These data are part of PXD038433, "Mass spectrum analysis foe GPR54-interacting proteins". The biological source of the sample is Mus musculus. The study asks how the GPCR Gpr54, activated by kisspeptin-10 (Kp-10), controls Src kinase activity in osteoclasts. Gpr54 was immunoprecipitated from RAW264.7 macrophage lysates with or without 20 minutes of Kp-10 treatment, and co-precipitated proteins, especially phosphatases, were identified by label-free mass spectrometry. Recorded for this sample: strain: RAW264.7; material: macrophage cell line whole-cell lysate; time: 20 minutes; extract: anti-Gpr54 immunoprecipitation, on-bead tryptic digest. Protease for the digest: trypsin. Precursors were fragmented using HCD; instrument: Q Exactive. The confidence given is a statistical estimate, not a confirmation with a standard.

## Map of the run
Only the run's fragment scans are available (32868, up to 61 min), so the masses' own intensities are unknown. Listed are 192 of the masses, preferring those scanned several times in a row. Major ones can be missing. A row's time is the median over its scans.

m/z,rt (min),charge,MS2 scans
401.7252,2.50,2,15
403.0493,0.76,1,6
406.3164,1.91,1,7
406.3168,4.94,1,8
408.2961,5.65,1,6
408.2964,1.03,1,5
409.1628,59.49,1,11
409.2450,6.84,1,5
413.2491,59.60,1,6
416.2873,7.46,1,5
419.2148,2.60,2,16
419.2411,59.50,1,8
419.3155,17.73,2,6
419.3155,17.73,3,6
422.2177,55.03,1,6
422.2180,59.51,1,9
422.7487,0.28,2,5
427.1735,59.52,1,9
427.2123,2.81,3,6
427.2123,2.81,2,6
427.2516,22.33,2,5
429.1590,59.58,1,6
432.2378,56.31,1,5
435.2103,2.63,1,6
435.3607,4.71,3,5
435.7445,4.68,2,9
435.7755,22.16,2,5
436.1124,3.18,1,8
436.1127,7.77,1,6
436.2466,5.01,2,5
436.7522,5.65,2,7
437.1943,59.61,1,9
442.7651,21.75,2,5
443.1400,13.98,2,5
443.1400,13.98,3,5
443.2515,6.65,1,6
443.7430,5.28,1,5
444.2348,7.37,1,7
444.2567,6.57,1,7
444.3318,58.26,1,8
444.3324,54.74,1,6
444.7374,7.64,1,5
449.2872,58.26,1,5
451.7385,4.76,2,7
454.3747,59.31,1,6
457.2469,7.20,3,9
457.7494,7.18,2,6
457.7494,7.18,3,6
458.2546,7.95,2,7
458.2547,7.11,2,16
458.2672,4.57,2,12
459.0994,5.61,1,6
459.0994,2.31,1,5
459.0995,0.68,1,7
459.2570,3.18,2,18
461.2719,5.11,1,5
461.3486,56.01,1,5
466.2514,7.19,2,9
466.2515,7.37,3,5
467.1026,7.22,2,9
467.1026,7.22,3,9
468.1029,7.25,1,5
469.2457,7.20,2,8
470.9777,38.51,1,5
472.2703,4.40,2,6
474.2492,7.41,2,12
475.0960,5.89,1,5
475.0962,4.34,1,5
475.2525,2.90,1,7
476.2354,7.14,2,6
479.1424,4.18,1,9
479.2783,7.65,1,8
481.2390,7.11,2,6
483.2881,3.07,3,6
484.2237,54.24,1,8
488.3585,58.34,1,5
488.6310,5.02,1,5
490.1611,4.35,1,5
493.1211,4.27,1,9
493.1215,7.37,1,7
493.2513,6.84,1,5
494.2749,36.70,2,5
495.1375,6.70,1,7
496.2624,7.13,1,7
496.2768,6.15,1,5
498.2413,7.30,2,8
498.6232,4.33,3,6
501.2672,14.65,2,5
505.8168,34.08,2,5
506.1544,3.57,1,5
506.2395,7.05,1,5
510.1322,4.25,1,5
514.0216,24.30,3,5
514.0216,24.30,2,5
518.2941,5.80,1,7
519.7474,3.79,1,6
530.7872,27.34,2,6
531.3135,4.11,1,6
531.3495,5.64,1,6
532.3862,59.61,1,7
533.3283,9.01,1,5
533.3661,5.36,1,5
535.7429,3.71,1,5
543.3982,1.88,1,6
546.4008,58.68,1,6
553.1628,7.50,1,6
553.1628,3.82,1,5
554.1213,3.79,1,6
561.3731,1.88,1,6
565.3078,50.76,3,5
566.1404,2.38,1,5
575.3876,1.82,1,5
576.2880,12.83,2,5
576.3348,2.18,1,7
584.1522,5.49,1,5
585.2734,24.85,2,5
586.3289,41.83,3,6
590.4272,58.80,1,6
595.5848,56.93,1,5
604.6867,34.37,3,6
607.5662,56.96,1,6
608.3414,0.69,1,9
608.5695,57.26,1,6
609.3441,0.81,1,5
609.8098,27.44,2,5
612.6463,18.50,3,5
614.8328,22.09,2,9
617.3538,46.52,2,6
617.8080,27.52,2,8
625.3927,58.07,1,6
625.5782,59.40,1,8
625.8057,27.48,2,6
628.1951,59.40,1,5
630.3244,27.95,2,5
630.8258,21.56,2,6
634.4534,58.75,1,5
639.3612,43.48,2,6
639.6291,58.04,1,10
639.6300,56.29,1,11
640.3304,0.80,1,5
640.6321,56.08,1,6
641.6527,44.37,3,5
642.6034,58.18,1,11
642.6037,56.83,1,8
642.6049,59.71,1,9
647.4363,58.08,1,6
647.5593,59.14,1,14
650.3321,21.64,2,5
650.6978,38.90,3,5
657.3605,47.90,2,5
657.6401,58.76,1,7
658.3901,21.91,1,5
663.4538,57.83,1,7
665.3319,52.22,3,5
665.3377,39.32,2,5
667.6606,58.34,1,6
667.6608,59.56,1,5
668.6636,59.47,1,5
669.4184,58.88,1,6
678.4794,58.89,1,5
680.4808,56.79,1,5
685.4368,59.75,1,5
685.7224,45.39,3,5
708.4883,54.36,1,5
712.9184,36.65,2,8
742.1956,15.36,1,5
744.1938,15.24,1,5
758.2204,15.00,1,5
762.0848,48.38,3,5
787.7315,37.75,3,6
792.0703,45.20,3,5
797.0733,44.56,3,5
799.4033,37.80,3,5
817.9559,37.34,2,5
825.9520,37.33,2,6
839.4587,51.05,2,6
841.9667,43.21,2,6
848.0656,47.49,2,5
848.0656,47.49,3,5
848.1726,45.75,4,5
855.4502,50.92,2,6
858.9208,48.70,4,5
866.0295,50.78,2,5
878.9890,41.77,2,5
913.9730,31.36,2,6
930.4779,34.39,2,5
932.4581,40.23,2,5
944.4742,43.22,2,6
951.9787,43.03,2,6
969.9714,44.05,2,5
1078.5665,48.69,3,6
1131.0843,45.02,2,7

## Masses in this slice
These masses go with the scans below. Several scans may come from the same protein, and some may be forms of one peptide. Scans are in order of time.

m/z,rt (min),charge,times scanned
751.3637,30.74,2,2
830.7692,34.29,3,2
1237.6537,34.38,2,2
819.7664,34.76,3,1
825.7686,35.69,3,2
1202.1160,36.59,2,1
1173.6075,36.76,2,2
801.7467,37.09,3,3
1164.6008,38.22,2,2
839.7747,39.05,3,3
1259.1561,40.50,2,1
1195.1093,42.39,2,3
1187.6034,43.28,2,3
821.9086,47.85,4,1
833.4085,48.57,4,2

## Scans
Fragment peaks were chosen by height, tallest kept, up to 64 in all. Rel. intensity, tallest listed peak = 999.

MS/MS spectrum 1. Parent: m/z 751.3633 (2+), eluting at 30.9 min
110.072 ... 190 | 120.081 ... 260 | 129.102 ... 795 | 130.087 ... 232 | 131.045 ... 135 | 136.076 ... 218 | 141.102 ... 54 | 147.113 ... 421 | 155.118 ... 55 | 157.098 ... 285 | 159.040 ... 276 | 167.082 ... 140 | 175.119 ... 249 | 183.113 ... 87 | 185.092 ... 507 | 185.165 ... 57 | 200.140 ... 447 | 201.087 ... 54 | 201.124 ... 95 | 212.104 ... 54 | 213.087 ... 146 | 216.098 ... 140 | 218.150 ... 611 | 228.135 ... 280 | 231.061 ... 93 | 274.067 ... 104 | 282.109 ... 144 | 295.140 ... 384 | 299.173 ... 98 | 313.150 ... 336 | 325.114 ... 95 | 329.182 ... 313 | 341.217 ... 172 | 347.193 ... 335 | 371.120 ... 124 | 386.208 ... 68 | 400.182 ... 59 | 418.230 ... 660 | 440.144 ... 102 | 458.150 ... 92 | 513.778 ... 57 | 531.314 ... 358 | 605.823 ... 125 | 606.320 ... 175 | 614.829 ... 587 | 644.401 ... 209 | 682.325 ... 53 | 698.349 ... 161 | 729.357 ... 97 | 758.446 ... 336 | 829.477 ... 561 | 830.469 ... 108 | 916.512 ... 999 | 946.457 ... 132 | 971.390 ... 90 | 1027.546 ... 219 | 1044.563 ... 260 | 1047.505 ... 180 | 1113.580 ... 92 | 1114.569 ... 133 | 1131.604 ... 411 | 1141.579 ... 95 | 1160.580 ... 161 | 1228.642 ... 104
What each peak is: {"147.11": "y1 +K", "218.15": "y2 +A", "347.19": "y3 +E", "418.23": "y4 +A", "531.31": "y5 +L", "644.40": "y6 +L", "758.45": "y7 +N", "829.48": "y8 +A", "916.51": "y9 +S", "1044.56": "y10 +Q", "1131.60": "y11 +S", "1228.64": "y12 +P", "614.83": "y12²⁺", "159.04": "b1 +[Carbamyl]-D", "274.07": "b2 +D", "371.12": "b3 +P", "458.15": "b4 +S", "129.10": "y1-H2O", "130.09": "y1-NH3", "200.14": "y2-H2O", "201.12": "y2-NH3", "329.18": "y3-H2O", "1027.55": "y10-NH3", "513.78": "y10-H2O²⁺", "1113.58": "y11-H2O", "1114.57": "y11-NH3", "605.82": "y12-H2O²⁺", "606.32": "y12-NH3²⁺", "440.14": "b4-H2O", "131.05": "a1", "157.10": "internal-PS-CO", "167.08": "internal-PS-H2O", "185.09": "internal-PS", "201.09": "internal-AE", "213.09": "internal-DP", "216.10": "internal-SQ", "228.14": "internal-NL", "295.14": "internal-PSQ-H2O", "299.17": "internal-ANL", "313.15": "internal-PSQ", "341.22": "internal-NLL", "400.18": "internal-PSQS"}
Sequence: [Carbamyl]-DDPSQSANLLAEAK (prob. 0.90)
From: Immunoglobulin G-binding protein A (spa, P38507, Staphylococcus aureus), a common contaminant

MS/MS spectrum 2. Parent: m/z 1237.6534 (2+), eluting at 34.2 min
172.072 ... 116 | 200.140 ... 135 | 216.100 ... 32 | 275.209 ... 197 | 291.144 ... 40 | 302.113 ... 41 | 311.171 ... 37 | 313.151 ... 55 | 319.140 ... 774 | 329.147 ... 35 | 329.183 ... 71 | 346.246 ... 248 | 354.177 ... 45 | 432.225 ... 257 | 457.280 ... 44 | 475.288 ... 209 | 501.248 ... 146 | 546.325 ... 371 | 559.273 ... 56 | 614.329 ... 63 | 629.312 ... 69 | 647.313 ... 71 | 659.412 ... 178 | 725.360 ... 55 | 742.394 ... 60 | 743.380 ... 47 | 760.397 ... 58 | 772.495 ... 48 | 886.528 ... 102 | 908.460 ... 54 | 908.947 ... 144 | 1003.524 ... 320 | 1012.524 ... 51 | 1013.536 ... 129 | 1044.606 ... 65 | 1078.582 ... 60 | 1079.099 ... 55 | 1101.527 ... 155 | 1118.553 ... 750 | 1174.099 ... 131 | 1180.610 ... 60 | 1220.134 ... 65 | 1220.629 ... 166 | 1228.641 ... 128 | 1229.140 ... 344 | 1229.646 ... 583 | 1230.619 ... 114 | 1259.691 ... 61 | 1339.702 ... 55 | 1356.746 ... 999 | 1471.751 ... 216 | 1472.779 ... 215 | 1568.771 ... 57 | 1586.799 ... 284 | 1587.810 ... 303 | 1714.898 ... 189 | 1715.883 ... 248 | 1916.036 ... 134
What each peak is: {"275.21": "y2 +KK", "346.25": "y3 +A", "475.29": "y4 +E", "546.33": "y5 +A", "659.41": "y6 +L", "772.50": "y7 +L", "886.53": "y8 +N", "1044.61": "y10 +SA", "1259.69": "y12 +SQ", "1356.75": "y13 +P", "1586.80": "y15 +DD", "1714.90": "y16 +K", "1078.58": "y20²⁺", "1180.61": "y22²⁺ +GF", "172.07": "b2 +NG", "319.14": "b3 +F", "432.23": "b4 +I", "647.31": "b6 +QS", "760.40": "b7 +L", "1003.52": "b9 +KD", "1118.55": "b10 +D", "908.46": "b17²⁺", "457.28": "y4-H2O", "1339.70": "y13-NH3", "1568.77": "y15-H2O", "1013.54": "y19-NH3²⁺", "302.11": "b3-NH3", "629.31": "b6-H2O", "742.39": "b7-H2O", "743.38": "b7-NH3", "1101.53": "b10-NH3", "291.14": "a3", "1228.64": "precursor-H2O²⁺", "1229.14": "precursor-NH3²⁺", "200.14": "internal-AK", "311.17": "internal-IQS-H2O", "313.15": "internal-PSQ", "329.18": "internal-IQS", "1229.65": "precursor-NH3²⁺ 13C", "1587.81": "y15 13C"}
Sequence: NGFIQSLKDDPSQSANLLAEAKK (prob. 0.99)
From: Immunoglobulin G-binding protein A (spa, P38507, Staphylococcus aureus), a common contaminant

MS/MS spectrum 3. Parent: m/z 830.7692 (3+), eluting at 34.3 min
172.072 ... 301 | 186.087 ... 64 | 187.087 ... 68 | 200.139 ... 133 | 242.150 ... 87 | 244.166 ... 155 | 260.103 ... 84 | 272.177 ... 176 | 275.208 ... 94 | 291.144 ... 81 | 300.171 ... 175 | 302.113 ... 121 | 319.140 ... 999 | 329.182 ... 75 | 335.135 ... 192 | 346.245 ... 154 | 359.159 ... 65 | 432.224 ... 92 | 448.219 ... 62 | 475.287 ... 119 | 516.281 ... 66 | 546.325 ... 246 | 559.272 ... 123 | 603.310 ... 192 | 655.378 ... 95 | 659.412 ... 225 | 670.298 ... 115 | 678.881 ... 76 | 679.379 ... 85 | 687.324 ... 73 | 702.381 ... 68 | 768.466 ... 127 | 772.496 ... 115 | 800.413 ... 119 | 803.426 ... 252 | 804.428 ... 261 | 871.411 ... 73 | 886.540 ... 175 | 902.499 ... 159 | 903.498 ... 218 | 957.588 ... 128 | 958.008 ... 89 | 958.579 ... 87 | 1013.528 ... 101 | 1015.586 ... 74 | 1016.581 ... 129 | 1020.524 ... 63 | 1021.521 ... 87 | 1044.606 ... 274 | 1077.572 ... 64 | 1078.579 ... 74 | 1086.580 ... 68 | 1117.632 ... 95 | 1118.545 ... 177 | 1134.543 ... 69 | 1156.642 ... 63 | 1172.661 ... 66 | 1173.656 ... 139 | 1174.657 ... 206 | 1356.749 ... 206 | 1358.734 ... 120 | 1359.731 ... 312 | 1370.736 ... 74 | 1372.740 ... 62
What each peak is: -
Sequence: none found

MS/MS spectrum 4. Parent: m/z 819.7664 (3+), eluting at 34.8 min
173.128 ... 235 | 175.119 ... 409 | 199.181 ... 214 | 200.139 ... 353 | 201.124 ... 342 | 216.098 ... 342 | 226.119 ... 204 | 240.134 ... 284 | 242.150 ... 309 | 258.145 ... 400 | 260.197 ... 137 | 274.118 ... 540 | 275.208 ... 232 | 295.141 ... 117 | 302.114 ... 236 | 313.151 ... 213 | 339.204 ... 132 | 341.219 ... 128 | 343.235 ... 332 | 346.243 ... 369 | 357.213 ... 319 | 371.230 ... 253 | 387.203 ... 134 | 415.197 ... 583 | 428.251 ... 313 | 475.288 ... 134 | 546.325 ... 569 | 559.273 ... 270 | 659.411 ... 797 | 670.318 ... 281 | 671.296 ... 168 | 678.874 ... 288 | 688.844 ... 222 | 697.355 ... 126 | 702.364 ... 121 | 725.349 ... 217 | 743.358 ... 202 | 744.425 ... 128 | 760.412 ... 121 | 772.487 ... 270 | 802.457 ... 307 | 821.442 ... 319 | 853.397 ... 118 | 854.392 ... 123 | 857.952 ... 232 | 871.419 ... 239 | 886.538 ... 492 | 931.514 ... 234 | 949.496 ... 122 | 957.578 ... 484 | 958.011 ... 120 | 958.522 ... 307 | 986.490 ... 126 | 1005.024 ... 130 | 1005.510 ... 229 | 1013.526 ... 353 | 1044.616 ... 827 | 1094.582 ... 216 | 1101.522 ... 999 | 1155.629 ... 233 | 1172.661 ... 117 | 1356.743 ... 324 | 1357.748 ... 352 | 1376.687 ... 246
What each peak is: {"275.21": "y2 +KK", "346.24": "y3 +A", "475.29": "y4 +E", "546.33": "y5 +A", "659.41": "y6 +L", "772.49": "y7 +L", "886.54": "y8 +N", "957.58": "y9 +A", "1044.62": "y10 +S", "1172.66": "y11 +Q", "1356.74": "y13 +PS", "678.87": "y13²⁺", "857.95": "y16²⁺ +KDD", "958.01": "y18²⁺ +SL", "1013.53": "y19²⁺ +Q[Ammonia-loss]", "743.36": "b7", "986.49": "b9 +KD", "1101.52": "b10 +D", "1155.63": "y11-NH3", "949.50": "y18-NH3²⁺", "1005.02": "y19-NH3²⁺", "302.11": "b3-NH3", "415.20": "b4-NH3", "725.35": "b7-H2O", "173.13": "internal-SL-CO", "200.14": "internal-AK", "201.12": "internal-SL", "216.10": "internal-SQ", "295.14": "internal-PSQ-H2O", "313.15": "internal-PSQ", "341.22": "internal-NLL", "357.21": "internal-LKD", "1357.75": "y13 13C"}
Sequence: NGFIQ[Ammonia-loss]SLKDDPSQSANLLAEAKK (prob. 0.40); else N[Ammonia-loss]GFIQSLKDDPSQSANLLAEAKK (prob. 0.30)
Localization is not certain.
From: Immunoglobulin G-binding protein A (spa, P38507, Staphylococcus aureus), a common contaminant, if the peptide is right

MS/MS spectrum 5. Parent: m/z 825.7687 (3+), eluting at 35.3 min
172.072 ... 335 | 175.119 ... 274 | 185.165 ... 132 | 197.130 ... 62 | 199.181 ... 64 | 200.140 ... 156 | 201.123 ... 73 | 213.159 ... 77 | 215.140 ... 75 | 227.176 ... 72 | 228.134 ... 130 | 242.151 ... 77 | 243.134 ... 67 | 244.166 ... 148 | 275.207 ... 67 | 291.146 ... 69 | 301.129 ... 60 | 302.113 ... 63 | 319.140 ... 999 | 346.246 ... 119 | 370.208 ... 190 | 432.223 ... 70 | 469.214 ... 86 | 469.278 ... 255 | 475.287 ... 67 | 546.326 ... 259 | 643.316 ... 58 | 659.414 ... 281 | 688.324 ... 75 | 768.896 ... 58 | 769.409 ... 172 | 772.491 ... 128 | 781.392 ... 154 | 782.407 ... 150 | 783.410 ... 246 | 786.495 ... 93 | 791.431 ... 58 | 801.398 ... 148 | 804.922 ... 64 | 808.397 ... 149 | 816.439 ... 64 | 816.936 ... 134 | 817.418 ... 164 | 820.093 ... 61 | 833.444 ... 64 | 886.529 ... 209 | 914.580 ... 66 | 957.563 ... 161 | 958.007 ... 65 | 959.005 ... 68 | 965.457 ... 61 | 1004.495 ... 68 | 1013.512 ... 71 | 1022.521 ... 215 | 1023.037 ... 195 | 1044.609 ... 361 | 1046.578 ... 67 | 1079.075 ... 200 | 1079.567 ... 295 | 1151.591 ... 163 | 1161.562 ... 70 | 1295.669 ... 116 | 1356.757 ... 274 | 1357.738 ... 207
Compared with scan 2, this peptide measures about 0.99 Da heavier. Recurring here: that scan's y3, y4, y5, y6, y7, y8, y10 and y13. Moved by the same mass, divided by the ion's charge: that scan's b9 to 1004.50, y20²⁺ to 1079.08.
What each peak is: {"275.21": "y2 +KK", "346.25": "y3 +A", "475.29": "y4 +E", "546.33": "y5 +A", "659.41": "y6 +L", "772.49": "y7 +L", "886.53": "y8 +N", "957.56": "y9 +A", "1044.61": "y10 +S", "1356.76": "y13 +PSQ", "958.01": "y18²⁺", "1022.52": "y19²⁺ +Q[Deamidated]", "1079.08": "y20²⁺ +I", "172.07": "b2 +NG", "319.14": "b3 +F", "432.22": "b4 +I", "1004.50": "b9", "1013.51": "y19-H2O²⁺", "301.13": "b3-H2O", "302.11": "b3-NH3", "643.32": "b12-H2O²⁺", "291.15": "a3", "820.09": "precursor-NH3³⁺", "199.18": "internal-LL-CO", "200.14": "internal-AK", "201.12": "internal-SL", "215.14": "internal-IQ[Deamidated]-CO", "227.18": "internal-LL", "228.13": "internal-NL", "243.13": "internal-IQ[Deamidated]", "1079.57": "y20²⁺ 13C"}
Sequence: NGFIQ[Deamidated]SLKDDPSQSANLLAEAKK (prob. 0.85); else NGFIQSLKDDPSQSANLLAEAKK at M+1 (prob. 0.05)
Either deamidation, or the instrument picked a heavier isotope.
From: Immunoglobulin G-binding protein A (spa, P38507, Staphylococcus aureus), a common contaminant

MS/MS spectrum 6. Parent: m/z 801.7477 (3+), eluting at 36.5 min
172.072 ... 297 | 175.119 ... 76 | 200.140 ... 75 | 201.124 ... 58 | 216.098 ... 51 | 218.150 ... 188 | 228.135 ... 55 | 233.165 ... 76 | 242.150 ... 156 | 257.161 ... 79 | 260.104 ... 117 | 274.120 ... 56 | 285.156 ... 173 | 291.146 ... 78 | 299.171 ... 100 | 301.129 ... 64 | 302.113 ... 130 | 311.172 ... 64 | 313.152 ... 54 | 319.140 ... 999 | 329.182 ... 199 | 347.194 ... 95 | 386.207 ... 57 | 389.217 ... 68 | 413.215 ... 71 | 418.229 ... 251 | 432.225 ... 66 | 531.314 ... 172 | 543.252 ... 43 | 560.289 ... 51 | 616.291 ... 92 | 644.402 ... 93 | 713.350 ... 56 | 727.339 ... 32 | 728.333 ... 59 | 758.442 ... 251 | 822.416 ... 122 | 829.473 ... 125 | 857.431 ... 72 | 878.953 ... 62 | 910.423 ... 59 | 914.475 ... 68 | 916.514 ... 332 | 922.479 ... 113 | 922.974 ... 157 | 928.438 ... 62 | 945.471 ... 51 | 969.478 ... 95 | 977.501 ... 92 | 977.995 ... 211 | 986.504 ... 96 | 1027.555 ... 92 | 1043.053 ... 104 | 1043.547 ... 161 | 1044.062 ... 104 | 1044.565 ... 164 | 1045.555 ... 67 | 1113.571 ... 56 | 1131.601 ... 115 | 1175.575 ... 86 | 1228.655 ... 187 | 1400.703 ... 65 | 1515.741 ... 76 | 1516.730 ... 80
Against scan 2, this peptide measures about 71.07 Da lighter. Shared peaks include scan 2's b2, b3 and b4. Shifted by that mass, divided by the ion's charge: scan 2's y15 to 1515.74 (y14 here), y20²⁺ to 1043.05 (y19²⁺ here).
What each peak is: {"218.15": "y2 +AK", "347.19": "y3 +E", "418.23": "y4 +A", "531.31": "y5 +L", "644.40": "y6 +L", "758.44": "y7 +N", "829.47": "y8 +A", "916.51": "y9 +S", "1044.57": "y10 +Q", "1131.60": "y11 +S", "1228.66": "y12 +P", "1400.70": "y13 +D[Carbamidomethyl]", "1515.74": "y14 +D", "822.42": "y15²⁺ +K", "878.95": "y16²⁺ +L", "922.48": "y17²⁺ +S", "986.50": "y18²⁺ +Q", "1043.05": "y19²⁺ +I", "172.07": "b2 +NG", "319.14": "b3 +F", "432.23": "b4 +I", "560.29": "b5 +Q", "1175.58": "b10", "200.14": "y2-H2O", "201.12": "y2-NH3", "329.18": "y3-H2O", "1027.56": "y10-NH3", "977.50": "y18-H2O²⁺", "978.00": "y18-NH3²⁺", "301.13": "b3-H2O", "302.11": "b3-NH3", "543.25": "b5-NH3", "928.44": "b17-NH3²⁺", "291.15": "a3", "216.10": "internal-QS", "228.14": "internal-NL", "242.15": "internal-IQ", "299.17": "internal-ANL", "313.15": "internal-PSQ", "386.21": "internal-SANL", "389.22": "internal-FIQ", "922.97": "y17²⁺ 13C", "1043.55": "y19²⁺ 13C"}
Sequence: NGFIQSLKDD[Carbamidomethyl]PSQSANLLAEAK (prob. 0.70); else NGFIQSLKD[Carbamidomethyl]DPSQSANLLAEAK (prob. 0.20)
Localization is not certain.
From: Immunoglobulin G-binding protein A (spa, P38507, Staphylococcus aureus), a common contaminant

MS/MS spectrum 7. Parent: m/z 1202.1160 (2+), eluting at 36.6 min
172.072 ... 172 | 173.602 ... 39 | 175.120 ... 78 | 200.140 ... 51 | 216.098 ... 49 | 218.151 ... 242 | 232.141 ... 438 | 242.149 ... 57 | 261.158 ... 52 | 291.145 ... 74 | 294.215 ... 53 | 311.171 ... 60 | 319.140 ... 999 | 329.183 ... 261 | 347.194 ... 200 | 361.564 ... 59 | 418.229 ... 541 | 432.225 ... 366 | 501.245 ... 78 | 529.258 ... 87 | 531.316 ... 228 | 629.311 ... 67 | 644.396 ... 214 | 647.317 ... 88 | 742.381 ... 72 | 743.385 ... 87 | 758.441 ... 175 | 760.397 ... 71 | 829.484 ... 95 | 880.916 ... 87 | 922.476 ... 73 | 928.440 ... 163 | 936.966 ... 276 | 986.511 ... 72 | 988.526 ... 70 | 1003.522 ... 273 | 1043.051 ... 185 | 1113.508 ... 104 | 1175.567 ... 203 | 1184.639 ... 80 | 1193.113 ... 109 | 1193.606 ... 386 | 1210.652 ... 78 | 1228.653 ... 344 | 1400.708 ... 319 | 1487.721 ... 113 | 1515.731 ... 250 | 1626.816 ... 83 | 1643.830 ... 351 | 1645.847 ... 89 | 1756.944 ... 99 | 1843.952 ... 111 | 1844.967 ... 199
Against scan 2, this peptide measures about 71.07 Da lighter. Shared peaks include scan 2's b2, b3, b4, b6, b7 and b9. Moved by the same mass, divided by the ion's charge: that scan's y15 to 1515.73 (y14 here), y16 to 1643.83 (y15 here), y20²⁺ to 1043.05 (y19²⁺ here).
What each peak is: {"218.15": "y2 +AK", "347.19": "y3 +E", "418.23": "y4 +A", "531.32": "y5 +L", "644.40": "y6 +L", "758.44": "y7 +N", "829.48": "y8 +A", "1228.65": "y12", "1400.71": "y13 +D[Carbamidomethyl]", "1515.73": "y14 +D", "1643.83": "y15 +K", "1843.95": "y17 +SL", "922.48": "y17²⁺", "986.51": "y18²⁺ +Q", "1043.05": "y19²⁺ +I", "172.07": "b2 +NG", "319.14": "b3 +F", "432.23": "b4 +I", "647.32": "b6 +QS", "760.40": "b7 +L", "1003.52": "b9 +KD", "1175.57": "b10 +D[Carbamidomethyl]", "1487.72": "b13 +PSQ", "936.97": "b17²⁺", "200.14": "y2-H2O", "329.18": "y3-H2O", "1210.65": "y12-H2O", "1626.82": "y15-NH3", "629.31": "b6-H2O", "742.38": "b7-H2O", "743.39": "b7-NH3", "928.44": "b17-NH3²⁺", "291.15": "a3", "1193.11": "precursor-H2O²⁺", "1193.61": "precursor-NH3²⁺", "216.10": "internal-QS", "242.15": "internal-IQ", "261.16": "internal-FI", "1844.97": "y17 13C"}
Sequence: NGFIQSLKDD[Carbamidomethyl]PSQSANLLAEAK (prob. 0.90)
From: Immunoglobulin G-binding protein A (spa, P38507, Staphylococcus aureus), a common contaminant

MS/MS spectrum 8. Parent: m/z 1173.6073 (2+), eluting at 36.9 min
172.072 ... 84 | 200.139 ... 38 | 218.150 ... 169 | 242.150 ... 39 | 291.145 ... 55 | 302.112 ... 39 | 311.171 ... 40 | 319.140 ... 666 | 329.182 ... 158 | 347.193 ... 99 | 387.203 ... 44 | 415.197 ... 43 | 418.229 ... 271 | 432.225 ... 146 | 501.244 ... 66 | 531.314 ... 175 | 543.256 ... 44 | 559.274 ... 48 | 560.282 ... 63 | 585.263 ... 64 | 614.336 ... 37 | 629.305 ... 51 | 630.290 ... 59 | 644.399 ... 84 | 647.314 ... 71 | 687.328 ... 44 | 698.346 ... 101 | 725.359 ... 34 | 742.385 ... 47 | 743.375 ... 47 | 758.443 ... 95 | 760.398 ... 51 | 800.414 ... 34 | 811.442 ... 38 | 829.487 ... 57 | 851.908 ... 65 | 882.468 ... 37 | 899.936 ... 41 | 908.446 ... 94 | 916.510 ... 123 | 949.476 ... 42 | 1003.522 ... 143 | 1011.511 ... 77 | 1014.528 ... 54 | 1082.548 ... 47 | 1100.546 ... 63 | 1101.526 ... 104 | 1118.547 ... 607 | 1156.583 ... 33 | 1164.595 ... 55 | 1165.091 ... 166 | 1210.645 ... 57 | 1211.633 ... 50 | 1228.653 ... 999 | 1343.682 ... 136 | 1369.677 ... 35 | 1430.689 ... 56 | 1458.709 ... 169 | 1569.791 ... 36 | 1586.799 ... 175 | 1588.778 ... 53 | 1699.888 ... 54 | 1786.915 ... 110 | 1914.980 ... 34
Against scan 7, the neutral mass is about 57.02 Da lighter. The peaks in common include that scan's b9, y2, y3, y4, y5, y6, y7 and y12. Moved by the same mass, divided by the ion's charge: scan 7's b10 to 1118.55, b13 to 1430.69, b17²⁺ to 908.45, y13 to 1343.68, y14 to 1458.71.
What each peak is: {"218.15": "y2 +AK", "347.19": "y3 +E", "418.23": "y4 +A", "531.31": "y5 +L", "644.40": "y6 +L", "758.44": "y7 +N", "916.51": "y9 +SA", "1228.65": "y12 +PSQ", "1343.68": "y13 +D", "1458.71": "y14 +D", "1586.80": "y15 +K", "1699.89": "y16 +L", "1786.92": "y17 +S", "1914.98": "y18 +Q", "1014.53": "y19²⁺ +I", "172.07": "b2 +NG", "319.14": "b3 +F", "432.23": "b4 +I", "560.28": "b5 +Q", "647.31": "b6 +S", "760.40": "b7 +L", "1003.52": "b9 +KD", "1118.55": "b10 +D", "1430.69": "b13 +PSQ", "851.91": "b16²⁺ +SAN", "908.45": "b17²⁺ +L", "1100.55": "b21²⁺", "200.14": "y2-H2O", "329.18": "y3-H2O", "1210.65": "y12-H2O", "1211.63": "y12-NH3", "949.48": "y18-NH3²⁺", "302.11": "b3-NH3", "415.20": "b4-NH3", "543.26": "b5-NH3", "629.31": "b6-H2O", "630.29": "b6-NH3", "742.39": "b7-H2O", "743.38": "b7-NH3", "1101.53": "b10-NH3", "899.94": "b17-NH3²⁺", "291.15": "a3", "1164.60": "precursor-H2O²⁺", "1165.09": "precursor-NH3²⁺", "242.15": "internal-IQ", "585.26": "internal-PSQSAN"}
Sequence: NGFIQSLKDDPSQSANLLAEAK (prob. 0.99)
From: Immunoglobulin G-binding protein A (spa, P38507, Staphylococcus aureus), a common contaminant

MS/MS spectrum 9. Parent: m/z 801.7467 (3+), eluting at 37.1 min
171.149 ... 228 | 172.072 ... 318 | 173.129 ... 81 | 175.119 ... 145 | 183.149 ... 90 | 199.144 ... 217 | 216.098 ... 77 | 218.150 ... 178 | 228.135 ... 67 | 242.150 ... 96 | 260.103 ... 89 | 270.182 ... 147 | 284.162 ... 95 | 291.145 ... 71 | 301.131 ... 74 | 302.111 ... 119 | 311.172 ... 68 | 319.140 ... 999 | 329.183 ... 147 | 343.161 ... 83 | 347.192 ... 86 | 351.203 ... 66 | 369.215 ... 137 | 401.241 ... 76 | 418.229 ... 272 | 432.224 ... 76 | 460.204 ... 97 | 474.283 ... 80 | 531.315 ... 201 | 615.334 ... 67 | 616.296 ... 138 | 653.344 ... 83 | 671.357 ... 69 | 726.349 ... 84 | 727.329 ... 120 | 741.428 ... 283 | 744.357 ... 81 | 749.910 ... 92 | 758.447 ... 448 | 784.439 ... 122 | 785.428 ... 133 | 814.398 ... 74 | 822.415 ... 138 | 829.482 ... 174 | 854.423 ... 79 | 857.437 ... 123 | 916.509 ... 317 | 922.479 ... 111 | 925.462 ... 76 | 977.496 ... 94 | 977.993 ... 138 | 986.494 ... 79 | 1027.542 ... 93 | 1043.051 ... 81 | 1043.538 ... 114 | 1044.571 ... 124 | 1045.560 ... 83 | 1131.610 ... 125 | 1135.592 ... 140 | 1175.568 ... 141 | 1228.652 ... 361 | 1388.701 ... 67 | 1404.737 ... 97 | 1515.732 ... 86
What each peak is: {"218.15": "y2 +AK", "347.19": "y3 +E", "418.23": "y4 +A", "531.32": "y5 +L", "758.45": "y7 +NL", "829.48": "y8 +A", "916.51": "y9 +S", "1044.57": "y10 +Q", "1131.61": "y11 +S", "1228.65": "y12 +P", "1515.73": "y14 +D[Carbamidomethyl]D", "822.42": "y15²⁺ +K", "922.48": "y17²⁺ +SL", "986.49": "y18²⁺ +Q", "1043.05": "y19²⁺ +I", "172.07": "b2 +NG", "319.14": "b3 +F", "432.22": "b4 +I", "1175.57": "b10", "744.36": "b13²⁺ +PSQ", "329.18": "y3-H2O", "1027.54": "y10-NH3", "977.50": "y18-H2O²⁺", "977.99": "y18-NH3²⁺", "301.13": "b3-H2O", "302.11": "b3-NH3", "814.40": "b15-H2O²⁺", "291.15": "a3", "216.10": "internal-QS", "228.14": "internal-NL", "242.15": "internal-IQ"}
Sequence: NGFIQSLKD[Carbamidomethyl]DPSQSANLLAEAK (prob. 0.35); else NGFIQSLKDD[Carbamidomethyl]PSQSANLLAEAK (prob. 0.35)
Localization is not certain.
From: Immunoglobulin G-binding protein A (spa, P38507, Staphylococcus aureus), a common contaminant, if the peptide is right

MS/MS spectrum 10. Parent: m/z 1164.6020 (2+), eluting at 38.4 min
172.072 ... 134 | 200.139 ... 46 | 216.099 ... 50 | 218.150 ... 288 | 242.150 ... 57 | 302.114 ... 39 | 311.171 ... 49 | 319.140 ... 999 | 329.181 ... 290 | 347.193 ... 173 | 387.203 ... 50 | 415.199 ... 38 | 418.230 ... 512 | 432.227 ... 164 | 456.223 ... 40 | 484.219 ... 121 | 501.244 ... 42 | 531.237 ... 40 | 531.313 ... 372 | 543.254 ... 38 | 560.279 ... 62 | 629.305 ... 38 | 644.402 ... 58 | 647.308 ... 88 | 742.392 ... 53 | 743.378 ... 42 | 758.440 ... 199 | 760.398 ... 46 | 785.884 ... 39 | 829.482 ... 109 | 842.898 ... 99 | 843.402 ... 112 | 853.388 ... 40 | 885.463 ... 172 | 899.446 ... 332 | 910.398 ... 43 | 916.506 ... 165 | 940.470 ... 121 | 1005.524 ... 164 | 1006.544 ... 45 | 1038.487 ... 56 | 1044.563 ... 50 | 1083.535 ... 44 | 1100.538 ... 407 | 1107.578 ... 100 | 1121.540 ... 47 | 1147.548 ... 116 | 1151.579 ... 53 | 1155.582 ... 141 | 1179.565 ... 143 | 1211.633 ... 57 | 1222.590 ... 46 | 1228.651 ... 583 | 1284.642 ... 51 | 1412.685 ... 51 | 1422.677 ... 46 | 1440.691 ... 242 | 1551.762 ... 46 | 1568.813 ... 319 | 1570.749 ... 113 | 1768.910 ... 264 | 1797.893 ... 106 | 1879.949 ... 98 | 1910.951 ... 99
What each peak is: {"218.15": "y2 +AK", "347.19": "y3 +E", "418.23": "y4 +A", "531.31": "y5 +L", "644.40": "y6 +L", "758.44": "y7 +N", "829.48": "y8 +A", "916.51": "y9 +S", "1044.56": "y10 +Q", "1228.65": "y12 +PS", "1440.69": "y14 +D[Dehydrated]D", "1568.81": "y15 +K", "1768.91": "y17 +SL", "1005.52": "y19²⁺ +IQ", "1107.58": "y21²⁺ +GF", "172.07": "b2 +NG", "319.14": "b3 +F", "432.23": "b4 +I", "560.28": "b5 +Q", "647.31": "b6 +S", "760.40": "b7 +L", "1100.54": "b10 +KD[Dehydrated]D", "1284.64": "b12 +PS", "1412.69": "b13 +Q", "1570.75": "b15 +SA", "785.88": "b15²⁺", "842.90": "b16²⁺ +N", "1797.89": "b17 +L", "899.45": "b17²⁺", "1910.95": "b18 +L", "200.14": "y2-H2O", "329.18": "y3-H2O", "1211.63": "y12-NH3", "1422.68": "y14-H2O", "1551.76": "y15-NH3", "1879.95": "y18-NH3", "940.47": "y18-NH3²⁺", "302.11": "b3-NH3", "415.20": "b4-NH3", "543.25": "b5-NH3", "629.31": "b6-H2O", "742.39": "b7-H2O", "743.38": "b7-NH3", "1179.57": "b11-H2O", "1155.58": "precursor-H2O²⁺", "216.10": "internal-QS", "242.15": "internal-IQ", "843.40": "b16²⁺ 13C"}
Sequence: NGFIQSLKD[Dehydrated]DPSQSANLLAEAK (prob. 0.45); else NGFIQSLKDD[Dehydrated]PSQSANLLAEAK (prob. 0.45)
Localization is not certain.
From: Immunoglobulin G-binding protein A (spa, P38507, Staphylococcus aureus), a common contaminant

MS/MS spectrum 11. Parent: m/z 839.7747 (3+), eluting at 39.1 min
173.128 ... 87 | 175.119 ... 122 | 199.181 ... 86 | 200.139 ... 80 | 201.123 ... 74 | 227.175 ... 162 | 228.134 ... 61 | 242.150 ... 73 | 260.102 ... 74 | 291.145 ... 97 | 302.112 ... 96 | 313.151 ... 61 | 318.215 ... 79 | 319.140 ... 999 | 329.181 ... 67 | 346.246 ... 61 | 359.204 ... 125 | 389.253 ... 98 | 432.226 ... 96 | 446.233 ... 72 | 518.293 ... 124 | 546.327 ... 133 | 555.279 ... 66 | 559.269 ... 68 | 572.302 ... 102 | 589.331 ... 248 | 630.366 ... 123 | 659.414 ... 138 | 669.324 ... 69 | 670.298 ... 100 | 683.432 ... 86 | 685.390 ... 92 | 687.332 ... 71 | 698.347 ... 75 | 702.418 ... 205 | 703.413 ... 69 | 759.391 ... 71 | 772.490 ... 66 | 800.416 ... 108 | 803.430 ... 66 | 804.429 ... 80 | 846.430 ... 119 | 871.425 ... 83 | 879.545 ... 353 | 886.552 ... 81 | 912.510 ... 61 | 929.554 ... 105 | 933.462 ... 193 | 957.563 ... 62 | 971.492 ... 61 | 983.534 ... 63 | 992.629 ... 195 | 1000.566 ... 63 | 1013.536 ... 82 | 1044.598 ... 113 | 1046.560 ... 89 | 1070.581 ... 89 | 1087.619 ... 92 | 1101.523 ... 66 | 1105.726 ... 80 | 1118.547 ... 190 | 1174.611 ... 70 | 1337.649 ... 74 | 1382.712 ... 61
Against scan 2, this peptide measures about 43.01 Da heavier. Recurring here: scan 2's b3, b4 and b10. Shifted by that mass: scan 2's y2 to 318.22, y3 to 389.25, y4 to 518.29, y5 to 589.33, y6 to 702.42.
What each peak is: {"318.22": "y2 +K[Carbamyl]K", "389.25": "y3 +A", "518.29": "y4 +E", "589.33": "y5 +A", "702.42": "y6 +L", "929.55": "y8 +NL", "1000.57": "y9 +A", "1087.62": "y10 +S", "319.14": "b3 +NGF", "432.23": "b4 +I", "1118.55": "b10", "572.30": "y5-NH3", "685.39": "y6-NH3", "912.51": "y8-NH3", "983.53": "y9-NH3", "1070.58": "y10-NH3", "1382.71": "y13-NH3", "302.11": "b3-NH3", "1101.52": "b10-NH3", "291.15": "a3", "173.13": "internal-SL-CO", "199.18": "internal-LL-CO", "200.14": "internal-NL-CO", "201.12": "internal-SL", "227.18": "internal-LL", "228.13": "internal-NL", "242.15": "internal-IQ", "313.15": "internal-PSQ", "329.18": "internal-IQS"}
Sequence: NGFIQSLKDDPSQSANLLAEAK[Carbamyl]K (prob. 0.90)
From: Immunoglobulin G-binding protein A (spa, P38507, Staphylococcus aureus), a common contaminant

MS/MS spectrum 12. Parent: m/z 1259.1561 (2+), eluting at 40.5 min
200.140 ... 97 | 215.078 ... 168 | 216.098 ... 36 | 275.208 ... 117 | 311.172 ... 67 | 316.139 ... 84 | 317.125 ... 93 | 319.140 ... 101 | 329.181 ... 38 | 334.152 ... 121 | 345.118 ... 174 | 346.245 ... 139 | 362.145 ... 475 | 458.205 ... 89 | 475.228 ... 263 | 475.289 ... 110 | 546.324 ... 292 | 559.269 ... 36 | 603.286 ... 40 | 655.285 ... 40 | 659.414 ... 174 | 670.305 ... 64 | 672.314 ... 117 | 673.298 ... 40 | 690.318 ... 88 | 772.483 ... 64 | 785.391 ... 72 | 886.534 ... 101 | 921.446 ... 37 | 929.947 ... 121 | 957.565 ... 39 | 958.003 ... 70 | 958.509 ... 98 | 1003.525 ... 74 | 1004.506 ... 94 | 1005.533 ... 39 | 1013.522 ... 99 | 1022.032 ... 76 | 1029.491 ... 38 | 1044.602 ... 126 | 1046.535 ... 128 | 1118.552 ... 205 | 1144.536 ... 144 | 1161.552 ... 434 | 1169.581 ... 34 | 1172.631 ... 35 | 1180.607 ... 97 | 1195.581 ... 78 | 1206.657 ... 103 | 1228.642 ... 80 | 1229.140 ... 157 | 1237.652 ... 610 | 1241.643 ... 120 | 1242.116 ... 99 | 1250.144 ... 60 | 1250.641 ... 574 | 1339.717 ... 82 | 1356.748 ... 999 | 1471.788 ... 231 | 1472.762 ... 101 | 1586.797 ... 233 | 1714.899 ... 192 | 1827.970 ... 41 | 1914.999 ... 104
Compared with scan 2, this peptide measures about 43.01 Da heavier. Shared peaks include scan 2's y6, y7, y8, y10, y13, y15, y16 and y22²⁺. Moved by the same mass: scan 2's b2 to 215.08, b3 to 362.15, b4 to 475.23, b6 to 690.32, b9 to 1046.54.
What each peak is: {"275.21": "y2 +KK", "346.25": "y3 +A", "475.29": "y4 +E", "546.32": "y5 +A", "659.41": "y6 +L", "772.48": "y7 +L", "886.53": "y8 +N", "957.57": "y9 +A", "1044.60": "y10 +S", "1356.75": "y13 +PSQ", "1471.79": "y14 +D", "1586.80": "y15 +D", "1714.90": "y16 +K", "1827.97": "y17 +L", "1915.00": "y18 +S", "958.00": "y18²⁺", "1022.03": "y19²⁺ +Q", "1180.61": "y22²⁺ +GFI", "215.08": "b2 +[Carbamyl]-NG", "362.15": "b3 +F", "475.23": "b4 +I", "603.29": "b5 +Q", "690.32": "b6 +S", "1046.54": "b9 +LKD", "1161.55": "b10 +D", "929.95": "b17²⁺", "1339.72": "y13-NH3", "1013.52": "y19-NH3²⁺", "345.12": "b3-NH3", "458.21": "b4-NH3", "672.31": "b6-H2O", "673.30": "b6-NH3", "785.39": "b7-H2O", "1029.49": "b9-NH3", "1144.54": "b10-NH3", "921.45": "b17-NH3²⁺", "334.15": "a3", "1250.14": "precursor-H2O²⁺", "1250.64": "precursor-NH3²⁺", "200.14": "internal-AK", "216.10": "internal-QS", "311.17": "internal-IQS-H2O", "329.18": "internal-IQS", "958.51": "y18²⁺ 13C"}
Sequence: [Carbamyl]-NGFIQSLKDDPSQSANLLAEAKK (prob. 0.80)
From: Immunoglobulin G-binding protein A (spa, P38507, Staphylococcus aureus), a common contaminant, if the peptide is right

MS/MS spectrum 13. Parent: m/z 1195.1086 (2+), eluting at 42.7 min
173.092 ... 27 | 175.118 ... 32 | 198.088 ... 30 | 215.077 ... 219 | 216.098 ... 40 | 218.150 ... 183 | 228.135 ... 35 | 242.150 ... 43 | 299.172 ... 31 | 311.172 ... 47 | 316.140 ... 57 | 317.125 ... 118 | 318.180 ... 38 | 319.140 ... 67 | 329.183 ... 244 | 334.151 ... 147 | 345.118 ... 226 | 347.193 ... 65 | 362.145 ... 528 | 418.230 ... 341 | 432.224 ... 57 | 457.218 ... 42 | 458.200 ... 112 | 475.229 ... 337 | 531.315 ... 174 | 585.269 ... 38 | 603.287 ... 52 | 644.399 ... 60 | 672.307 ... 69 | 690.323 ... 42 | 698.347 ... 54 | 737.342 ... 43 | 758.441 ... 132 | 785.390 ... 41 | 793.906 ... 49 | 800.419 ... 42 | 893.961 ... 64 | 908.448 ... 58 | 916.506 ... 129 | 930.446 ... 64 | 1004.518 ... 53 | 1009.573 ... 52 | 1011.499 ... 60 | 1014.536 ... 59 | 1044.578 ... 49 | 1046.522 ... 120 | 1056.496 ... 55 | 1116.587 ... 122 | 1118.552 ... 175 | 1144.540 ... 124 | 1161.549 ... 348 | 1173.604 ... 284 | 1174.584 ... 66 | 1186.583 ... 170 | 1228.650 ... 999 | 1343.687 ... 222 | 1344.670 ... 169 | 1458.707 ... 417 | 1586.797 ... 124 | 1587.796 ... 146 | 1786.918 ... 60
Compared with scan 7, this peptide measures about 14.01 Da lighter. Recurring here: scan 7's y2, y3, y4, y5, y6, y7 and y12. Shifted by that mass: that scan's b10 to 1161.55.
What each peak is: {"218.15": "y2 +AK", "347.19": "y3 +E", "418.23": "y4 +A", "531.32": "y5 +L", "644.40": "y6 +L", "758.44": "y7 +N", "916.51": "y9 +SA", "1044.58": "y10 +Q", "1228.65": "y12 +PS", "1343.69": "y13 +D", "1458.71": "y14 +D", "1586.80": "y15 +K", "793.91": "y15²⁺", "1786.92": "y17 +SL", "893.96": "y17²⁺", "1014.54": "y19²⁺ +IQ", "1116.59": "y21²⁺ +GF", "215.08": "b2 +[Carbamyl]-NG", "362.15": "b3 +F", "475.23": "b4 +I", "603.29": "b5 +Q", "690.32": "b6 +S", "1046.52": "b9 +LKD", "1161.55": "b10 +D", "329.18": "y3-H2O", "345.12": "b3-NH3", "457.22": "b4-H2O", "458.20": "b4-NH3", "672.31": "b6-H2O", "785.39": "b7-H2O", "1144.54": "b10-NH3", "334.15": "a3", "1186.58": "precursor-NH3²⁺", "198.09": "internal-QS-H2O", "216.10": "internal-QS", "228.14": "internal-NL", "242.15": "internal-IQ", "299.17": "internal-ANL", "318.18": "internal-GFI", "1587.80": "y15 13C"}
Sequence: [Carbamyl]-NGFIQSLKDDPSQSANLLAEAK (prob. 0.85)
From: Immunoglobulin G-binding protein A (spa, P38507, Staphylococcus aureus), a common contaminant

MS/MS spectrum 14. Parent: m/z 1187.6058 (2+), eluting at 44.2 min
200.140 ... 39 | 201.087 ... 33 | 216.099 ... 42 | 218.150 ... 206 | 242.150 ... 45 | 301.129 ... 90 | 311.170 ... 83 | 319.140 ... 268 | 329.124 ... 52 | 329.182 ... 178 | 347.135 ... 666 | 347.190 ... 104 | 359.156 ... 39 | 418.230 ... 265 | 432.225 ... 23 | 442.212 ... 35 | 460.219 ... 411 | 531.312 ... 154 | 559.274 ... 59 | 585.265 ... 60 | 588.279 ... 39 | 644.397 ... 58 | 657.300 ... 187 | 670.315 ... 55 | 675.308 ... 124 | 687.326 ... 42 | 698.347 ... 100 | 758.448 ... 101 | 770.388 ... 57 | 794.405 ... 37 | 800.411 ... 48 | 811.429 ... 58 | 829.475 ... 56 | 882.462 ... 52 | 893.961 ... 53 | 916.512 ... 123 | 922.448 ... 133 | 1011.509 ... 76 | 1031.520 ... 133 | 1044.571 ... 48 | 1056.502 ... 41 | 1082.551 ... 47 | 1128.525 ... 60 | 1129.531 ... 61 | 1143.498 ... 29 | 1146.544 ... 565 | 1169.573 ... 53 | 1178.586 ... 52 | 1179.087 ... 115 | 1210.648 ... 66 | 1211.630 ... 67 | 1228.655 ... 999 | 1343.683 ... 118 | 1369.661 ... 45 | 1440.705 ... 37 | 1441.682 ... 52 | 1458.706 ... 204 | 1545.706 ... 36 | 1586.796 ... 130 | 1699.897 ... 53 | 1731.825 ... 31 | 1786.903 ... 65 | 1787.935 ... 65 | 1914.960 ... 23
Relative to scan 8, this peptide measures about 28.00 Da heavier. Shared peaks include that scan's y7, y9, y12, y13, y15, y16, y17 and y18. Moved by the same mass: scan 8's b3 to 347.14, b4 to 460.22, b5 to 588.28, b6 to 675.31, b9 to 1031.52.
What each peak is: {"218.15": "y2 +AK", "347.19": "y3 +E", "418.23": "y4 +A", "531.31": "y5 +L", "644.40": "y6 +L", "758.45": "y7 +N", "829.48": "y8 +A", "916.51": "y9 +S", "1044.57": "y10 +Q", "1228.66": "y12 +PS", "1343.68": "y13 +D", "1586.80": "y15 +KD", "1699.90": "y16 +L", "1786.90": "y17 +S", "893.96": "y17²⁺", "1914.96": "y18 +Q", "347.14": "b3 +[Formyl]-NGF", "460.22": "b4 +I", "588.28": "b5 +Q", "675.31": "b6 +S", "1031.52": "b9 +LKD", "1146.54": "b10 +D", "1458.71": "b13 +PSQ", "1545.71": "b14 +S", "922.45": "b17²⁺ +ANL", "200.14": "y2-H2O", "329.18": "y3-H2O", "1210.65": "y12-H2O", "1211.63": "y12-NH3", "1440.71": "y14-H2O", "329.12": "b3-H2O", "442.21": "b4-H2O", "657.30": "b6-H2O", "770.39": "b7-H2O", "1128.53": "b10-H2O", "1129.53": "b10-NH3", "1441.68": "b13-NH3", "319.14": "a3", "432.23": "a4", "1178.59": "precursor-H2O²⁺", "1179.09": "precursor-NH3²⁺", "201.09": "internal-AE", "216.10": "internal-QS", "242.15": "internal-IQ", "359.16": "internal-KDD", "585.27": "internal-PSQSAN"}
Sequence: [Formyl]-NGFIQSLKDDPSQSANLLAEAK (prob. 0.90)
From: Immunoglobulin G-binding protein A (spa, P38507, Staphylococcus aureus), a common contaminant

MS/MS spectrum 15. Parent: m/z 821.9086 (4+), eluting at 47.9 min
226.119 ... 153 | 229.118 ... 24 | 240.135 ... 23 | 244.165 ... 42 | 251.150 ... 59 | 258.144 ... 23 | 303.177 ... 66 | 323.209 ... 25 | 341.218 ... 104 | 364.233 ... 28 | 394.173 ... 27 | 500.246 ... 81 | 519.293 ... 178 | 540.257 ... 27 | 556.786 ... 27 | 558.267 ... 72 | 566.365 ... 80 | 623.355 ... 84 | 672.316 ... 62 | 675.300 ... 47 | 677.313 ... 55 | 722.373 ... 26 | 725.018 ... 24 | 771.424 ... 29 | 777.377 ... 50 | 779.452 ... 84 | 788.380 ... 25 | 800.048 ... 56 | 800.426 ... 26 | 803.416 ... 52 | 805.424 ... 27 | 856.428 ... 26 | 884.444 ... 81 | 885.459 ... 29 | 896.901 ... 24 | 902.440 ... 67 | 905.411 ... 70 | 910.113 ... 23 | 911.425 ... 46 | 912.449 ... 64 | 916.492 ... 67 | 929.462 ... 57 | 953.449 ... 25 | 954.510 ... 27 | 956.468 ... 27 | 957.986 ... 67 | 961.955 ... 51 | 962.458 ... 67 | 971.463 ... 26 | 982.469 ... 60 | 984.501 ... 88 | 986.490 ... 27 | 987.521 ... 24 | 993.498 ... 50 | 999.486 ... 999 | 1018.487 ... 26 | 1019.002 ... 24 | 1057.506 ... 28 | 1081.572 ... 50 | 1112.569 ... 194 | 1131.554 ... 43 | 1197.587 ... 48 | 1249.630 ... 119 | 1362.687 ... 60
What each peak is: {"303.18": "y2 +QR", "675.30": "y5 +NEE", "788.38": "y6 +L", "902.44": "y7 +N", "999.49": "y8 +P", "500.25": "y8²⁺", "1112.57": "y9 +L", "556.79": "y9²⁺", "1249.63": "y10 +H", "884.44": "y14²⁺", "957.99": "y15²⁺ +F", "993.50": "y16²⁺ +A", "558.27": "b5", "672.32": "b6 +N", "1057.51": "b9 +KEQ", "905.41": "b15²⁺", "961.96": "b16²⁺ +I", "1018.49": "b17²⁺ +L", "725.02": "b18³⁺ +H", "982.47": "y8-NH3", "984.50": "y16-H2O²⁺", "394.17": "b4-NH3", "540.26": "b5-H2O", "911.43": "b8-H2O", "677.31": "b12-NH3²⁺", "896.90": "b15-NH3²⁺", "953.45": "b16-NH3²⁺", "240.14": "internal-KE-H2O", "251.15": "internal-LH", "258.14": "internal-KE", "364.23": "internal-ILH", "962.46": "b16²⁺ 13C"}
Sequence: AD[Dehydrated]NKFNKEQQNAFYEILHLPNLNEEQR (prob. 0.85)
From: Immunoglobulin G-binding protein A (spa, P38507, Staphylococcus aureus), a common contaminant

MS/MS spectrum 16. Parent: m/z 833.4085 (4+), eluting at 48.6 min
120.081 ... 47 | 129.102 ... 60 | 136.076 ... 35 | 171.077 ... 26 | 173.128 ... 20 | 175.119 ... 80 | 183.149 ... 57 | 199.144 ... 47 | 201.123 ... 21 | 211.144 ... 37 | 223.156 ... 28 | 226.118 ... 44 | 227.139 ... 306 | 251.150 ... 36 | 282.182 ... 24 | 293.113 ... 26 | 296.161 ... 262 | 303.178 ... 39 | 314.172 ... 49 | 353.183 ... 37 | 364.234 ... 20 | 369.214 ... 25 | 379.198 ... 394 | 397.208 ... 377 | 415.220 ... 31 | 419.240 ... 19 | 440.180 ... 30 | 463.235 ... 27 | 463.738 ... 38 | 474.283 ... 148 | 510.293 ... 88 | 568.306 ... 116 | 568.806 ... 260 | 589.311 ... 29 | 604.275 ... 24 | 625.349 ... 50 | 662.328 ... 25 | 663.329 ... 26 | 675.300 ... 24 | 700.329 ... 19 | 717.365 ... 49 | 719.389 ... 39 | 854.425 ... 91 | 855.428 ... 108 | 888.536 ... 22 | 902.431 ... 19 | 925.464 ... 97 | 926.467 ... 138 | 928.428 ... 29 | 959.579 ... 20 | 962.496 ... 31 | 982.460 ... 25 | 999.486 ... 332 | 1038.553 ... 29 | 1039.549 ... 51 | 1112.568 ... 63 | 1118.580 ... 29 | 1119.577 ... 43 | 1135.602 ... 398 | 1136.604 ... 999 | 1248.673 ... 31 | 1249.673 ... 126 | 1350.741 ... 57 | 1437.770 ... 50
What each peak is: {"175.12": "y1 +R", "303.18": "y2 +Q", "675.30": "y5 +NEE", "902.43": "y7 +NL", "999.49": "y8 +P", "1112.57": "y9 +L", "604.28": "b5", "928.43": "b15²⁺", "982.46": "y8-NH3", "440.18": "b4-NH3", "120.08": "immonium F", "136.08": "immonium Y"}
Sequence: [Formyl]-ADNKFNKEQQNAFYEILHLPNLNEEQR (prob. 0.25); else ADNK[Formyl]FNKEQQNAFYEILHLPNLNEEQR (prob. 0.05)
Localization is not certain.
From: Immunoglobulin G-binding protein A (spa, P38507, Staphylococcus aureus), a common contaminant, if the peptide is right

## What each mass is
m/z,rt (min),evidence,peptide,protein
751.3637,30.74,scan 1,[Carbamyl]-DDPSQSANLLAEAK,"spa of Staphylococcus aureus, a contaminant"
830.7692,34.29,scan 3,not assigned,-
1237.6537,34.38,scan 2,NGFIQSLKDDPSQSANLLAEAKK,"spa of Staphylococcus aureus, a contaminant"
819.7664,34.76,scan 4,NGFIQ[Ammonia-loss]SLKDDPSQSANLLAEAKK (only a guess),"spa of Staphylococcus aureus, a contaminant, if the peptide is right"
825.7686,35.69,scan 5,NGFIQ[Deamidated]SLKDDPSQSANLLAEAKK,"spa of Staphylococcus aureus, a contaminant"
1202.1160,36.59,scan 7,NGFIQSLKDD[Carbamidomethyl]PSQSANLLAEAK,"spa of Staphylococcus aureus, a contaminant"
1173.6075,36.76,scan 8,NGFIQSLKDDPSQSANLLAEAK,"spa of Staphylococcus aureus, a contaminant"
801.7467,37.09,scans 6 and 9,NGFIQSLKDD[Carbamidomethyl]PSQSANLLAEAK (site uncertain),"spa of Staphylococcus aureus, a contaminant"
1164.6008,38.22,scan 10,NGFIQSLKD[Dehydrated]DPSQSANLLAEAK (site uncertain),"spa of Staphylococcus aureus, a contaminant"
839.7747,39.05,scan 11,NGFIQSLKDDPSQSANLLAEAK[Carbamyl]K,"spa of Staphylococcus aureus, a contaminant"
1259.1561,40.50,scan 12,[Carbamyl]-NGFIQSLKDDPSQSANLLAEAKK (uncertain),"spa of Staphylococcus aureus, a contaminant, if the peptide is right"
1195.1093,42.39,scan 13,[Carbamyl]-NGFIQSLKDDPSQSANLLAEAK,"spa of Staphylococcus aureus, a contaminant"
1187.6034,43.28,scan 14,[Formyl]-NGFIQSLKDDPSQSANLLAEAK,"spa of Staphylococcus aureus, a contaminant"
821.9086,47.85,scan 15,AD[Dehydrated]NKFNKEQQNAFYEILHLPNLNEEQR,"spa of Staphylococcus aureus, a contaminant"
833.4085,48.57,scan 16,[Formyl]-ADNKFNKEQQNAFYEILHLPNLNEEQR (only a guess),"spa of Staphylococcus aureus, a contaminant, if the peptide is right"

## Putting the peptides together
- Scans 1, 2, 5, 6, 7, 8, 10, 11, 13, 14 and 15: 4 peptides of Immunoglobulin G-binding protein A (spa, P38507, Staphylococcus aureus), a common contaminant. These scans cover residues 181-203 and 212-238 of its 508 residues. Scans 4, 9, 12 and 16 may belong here too.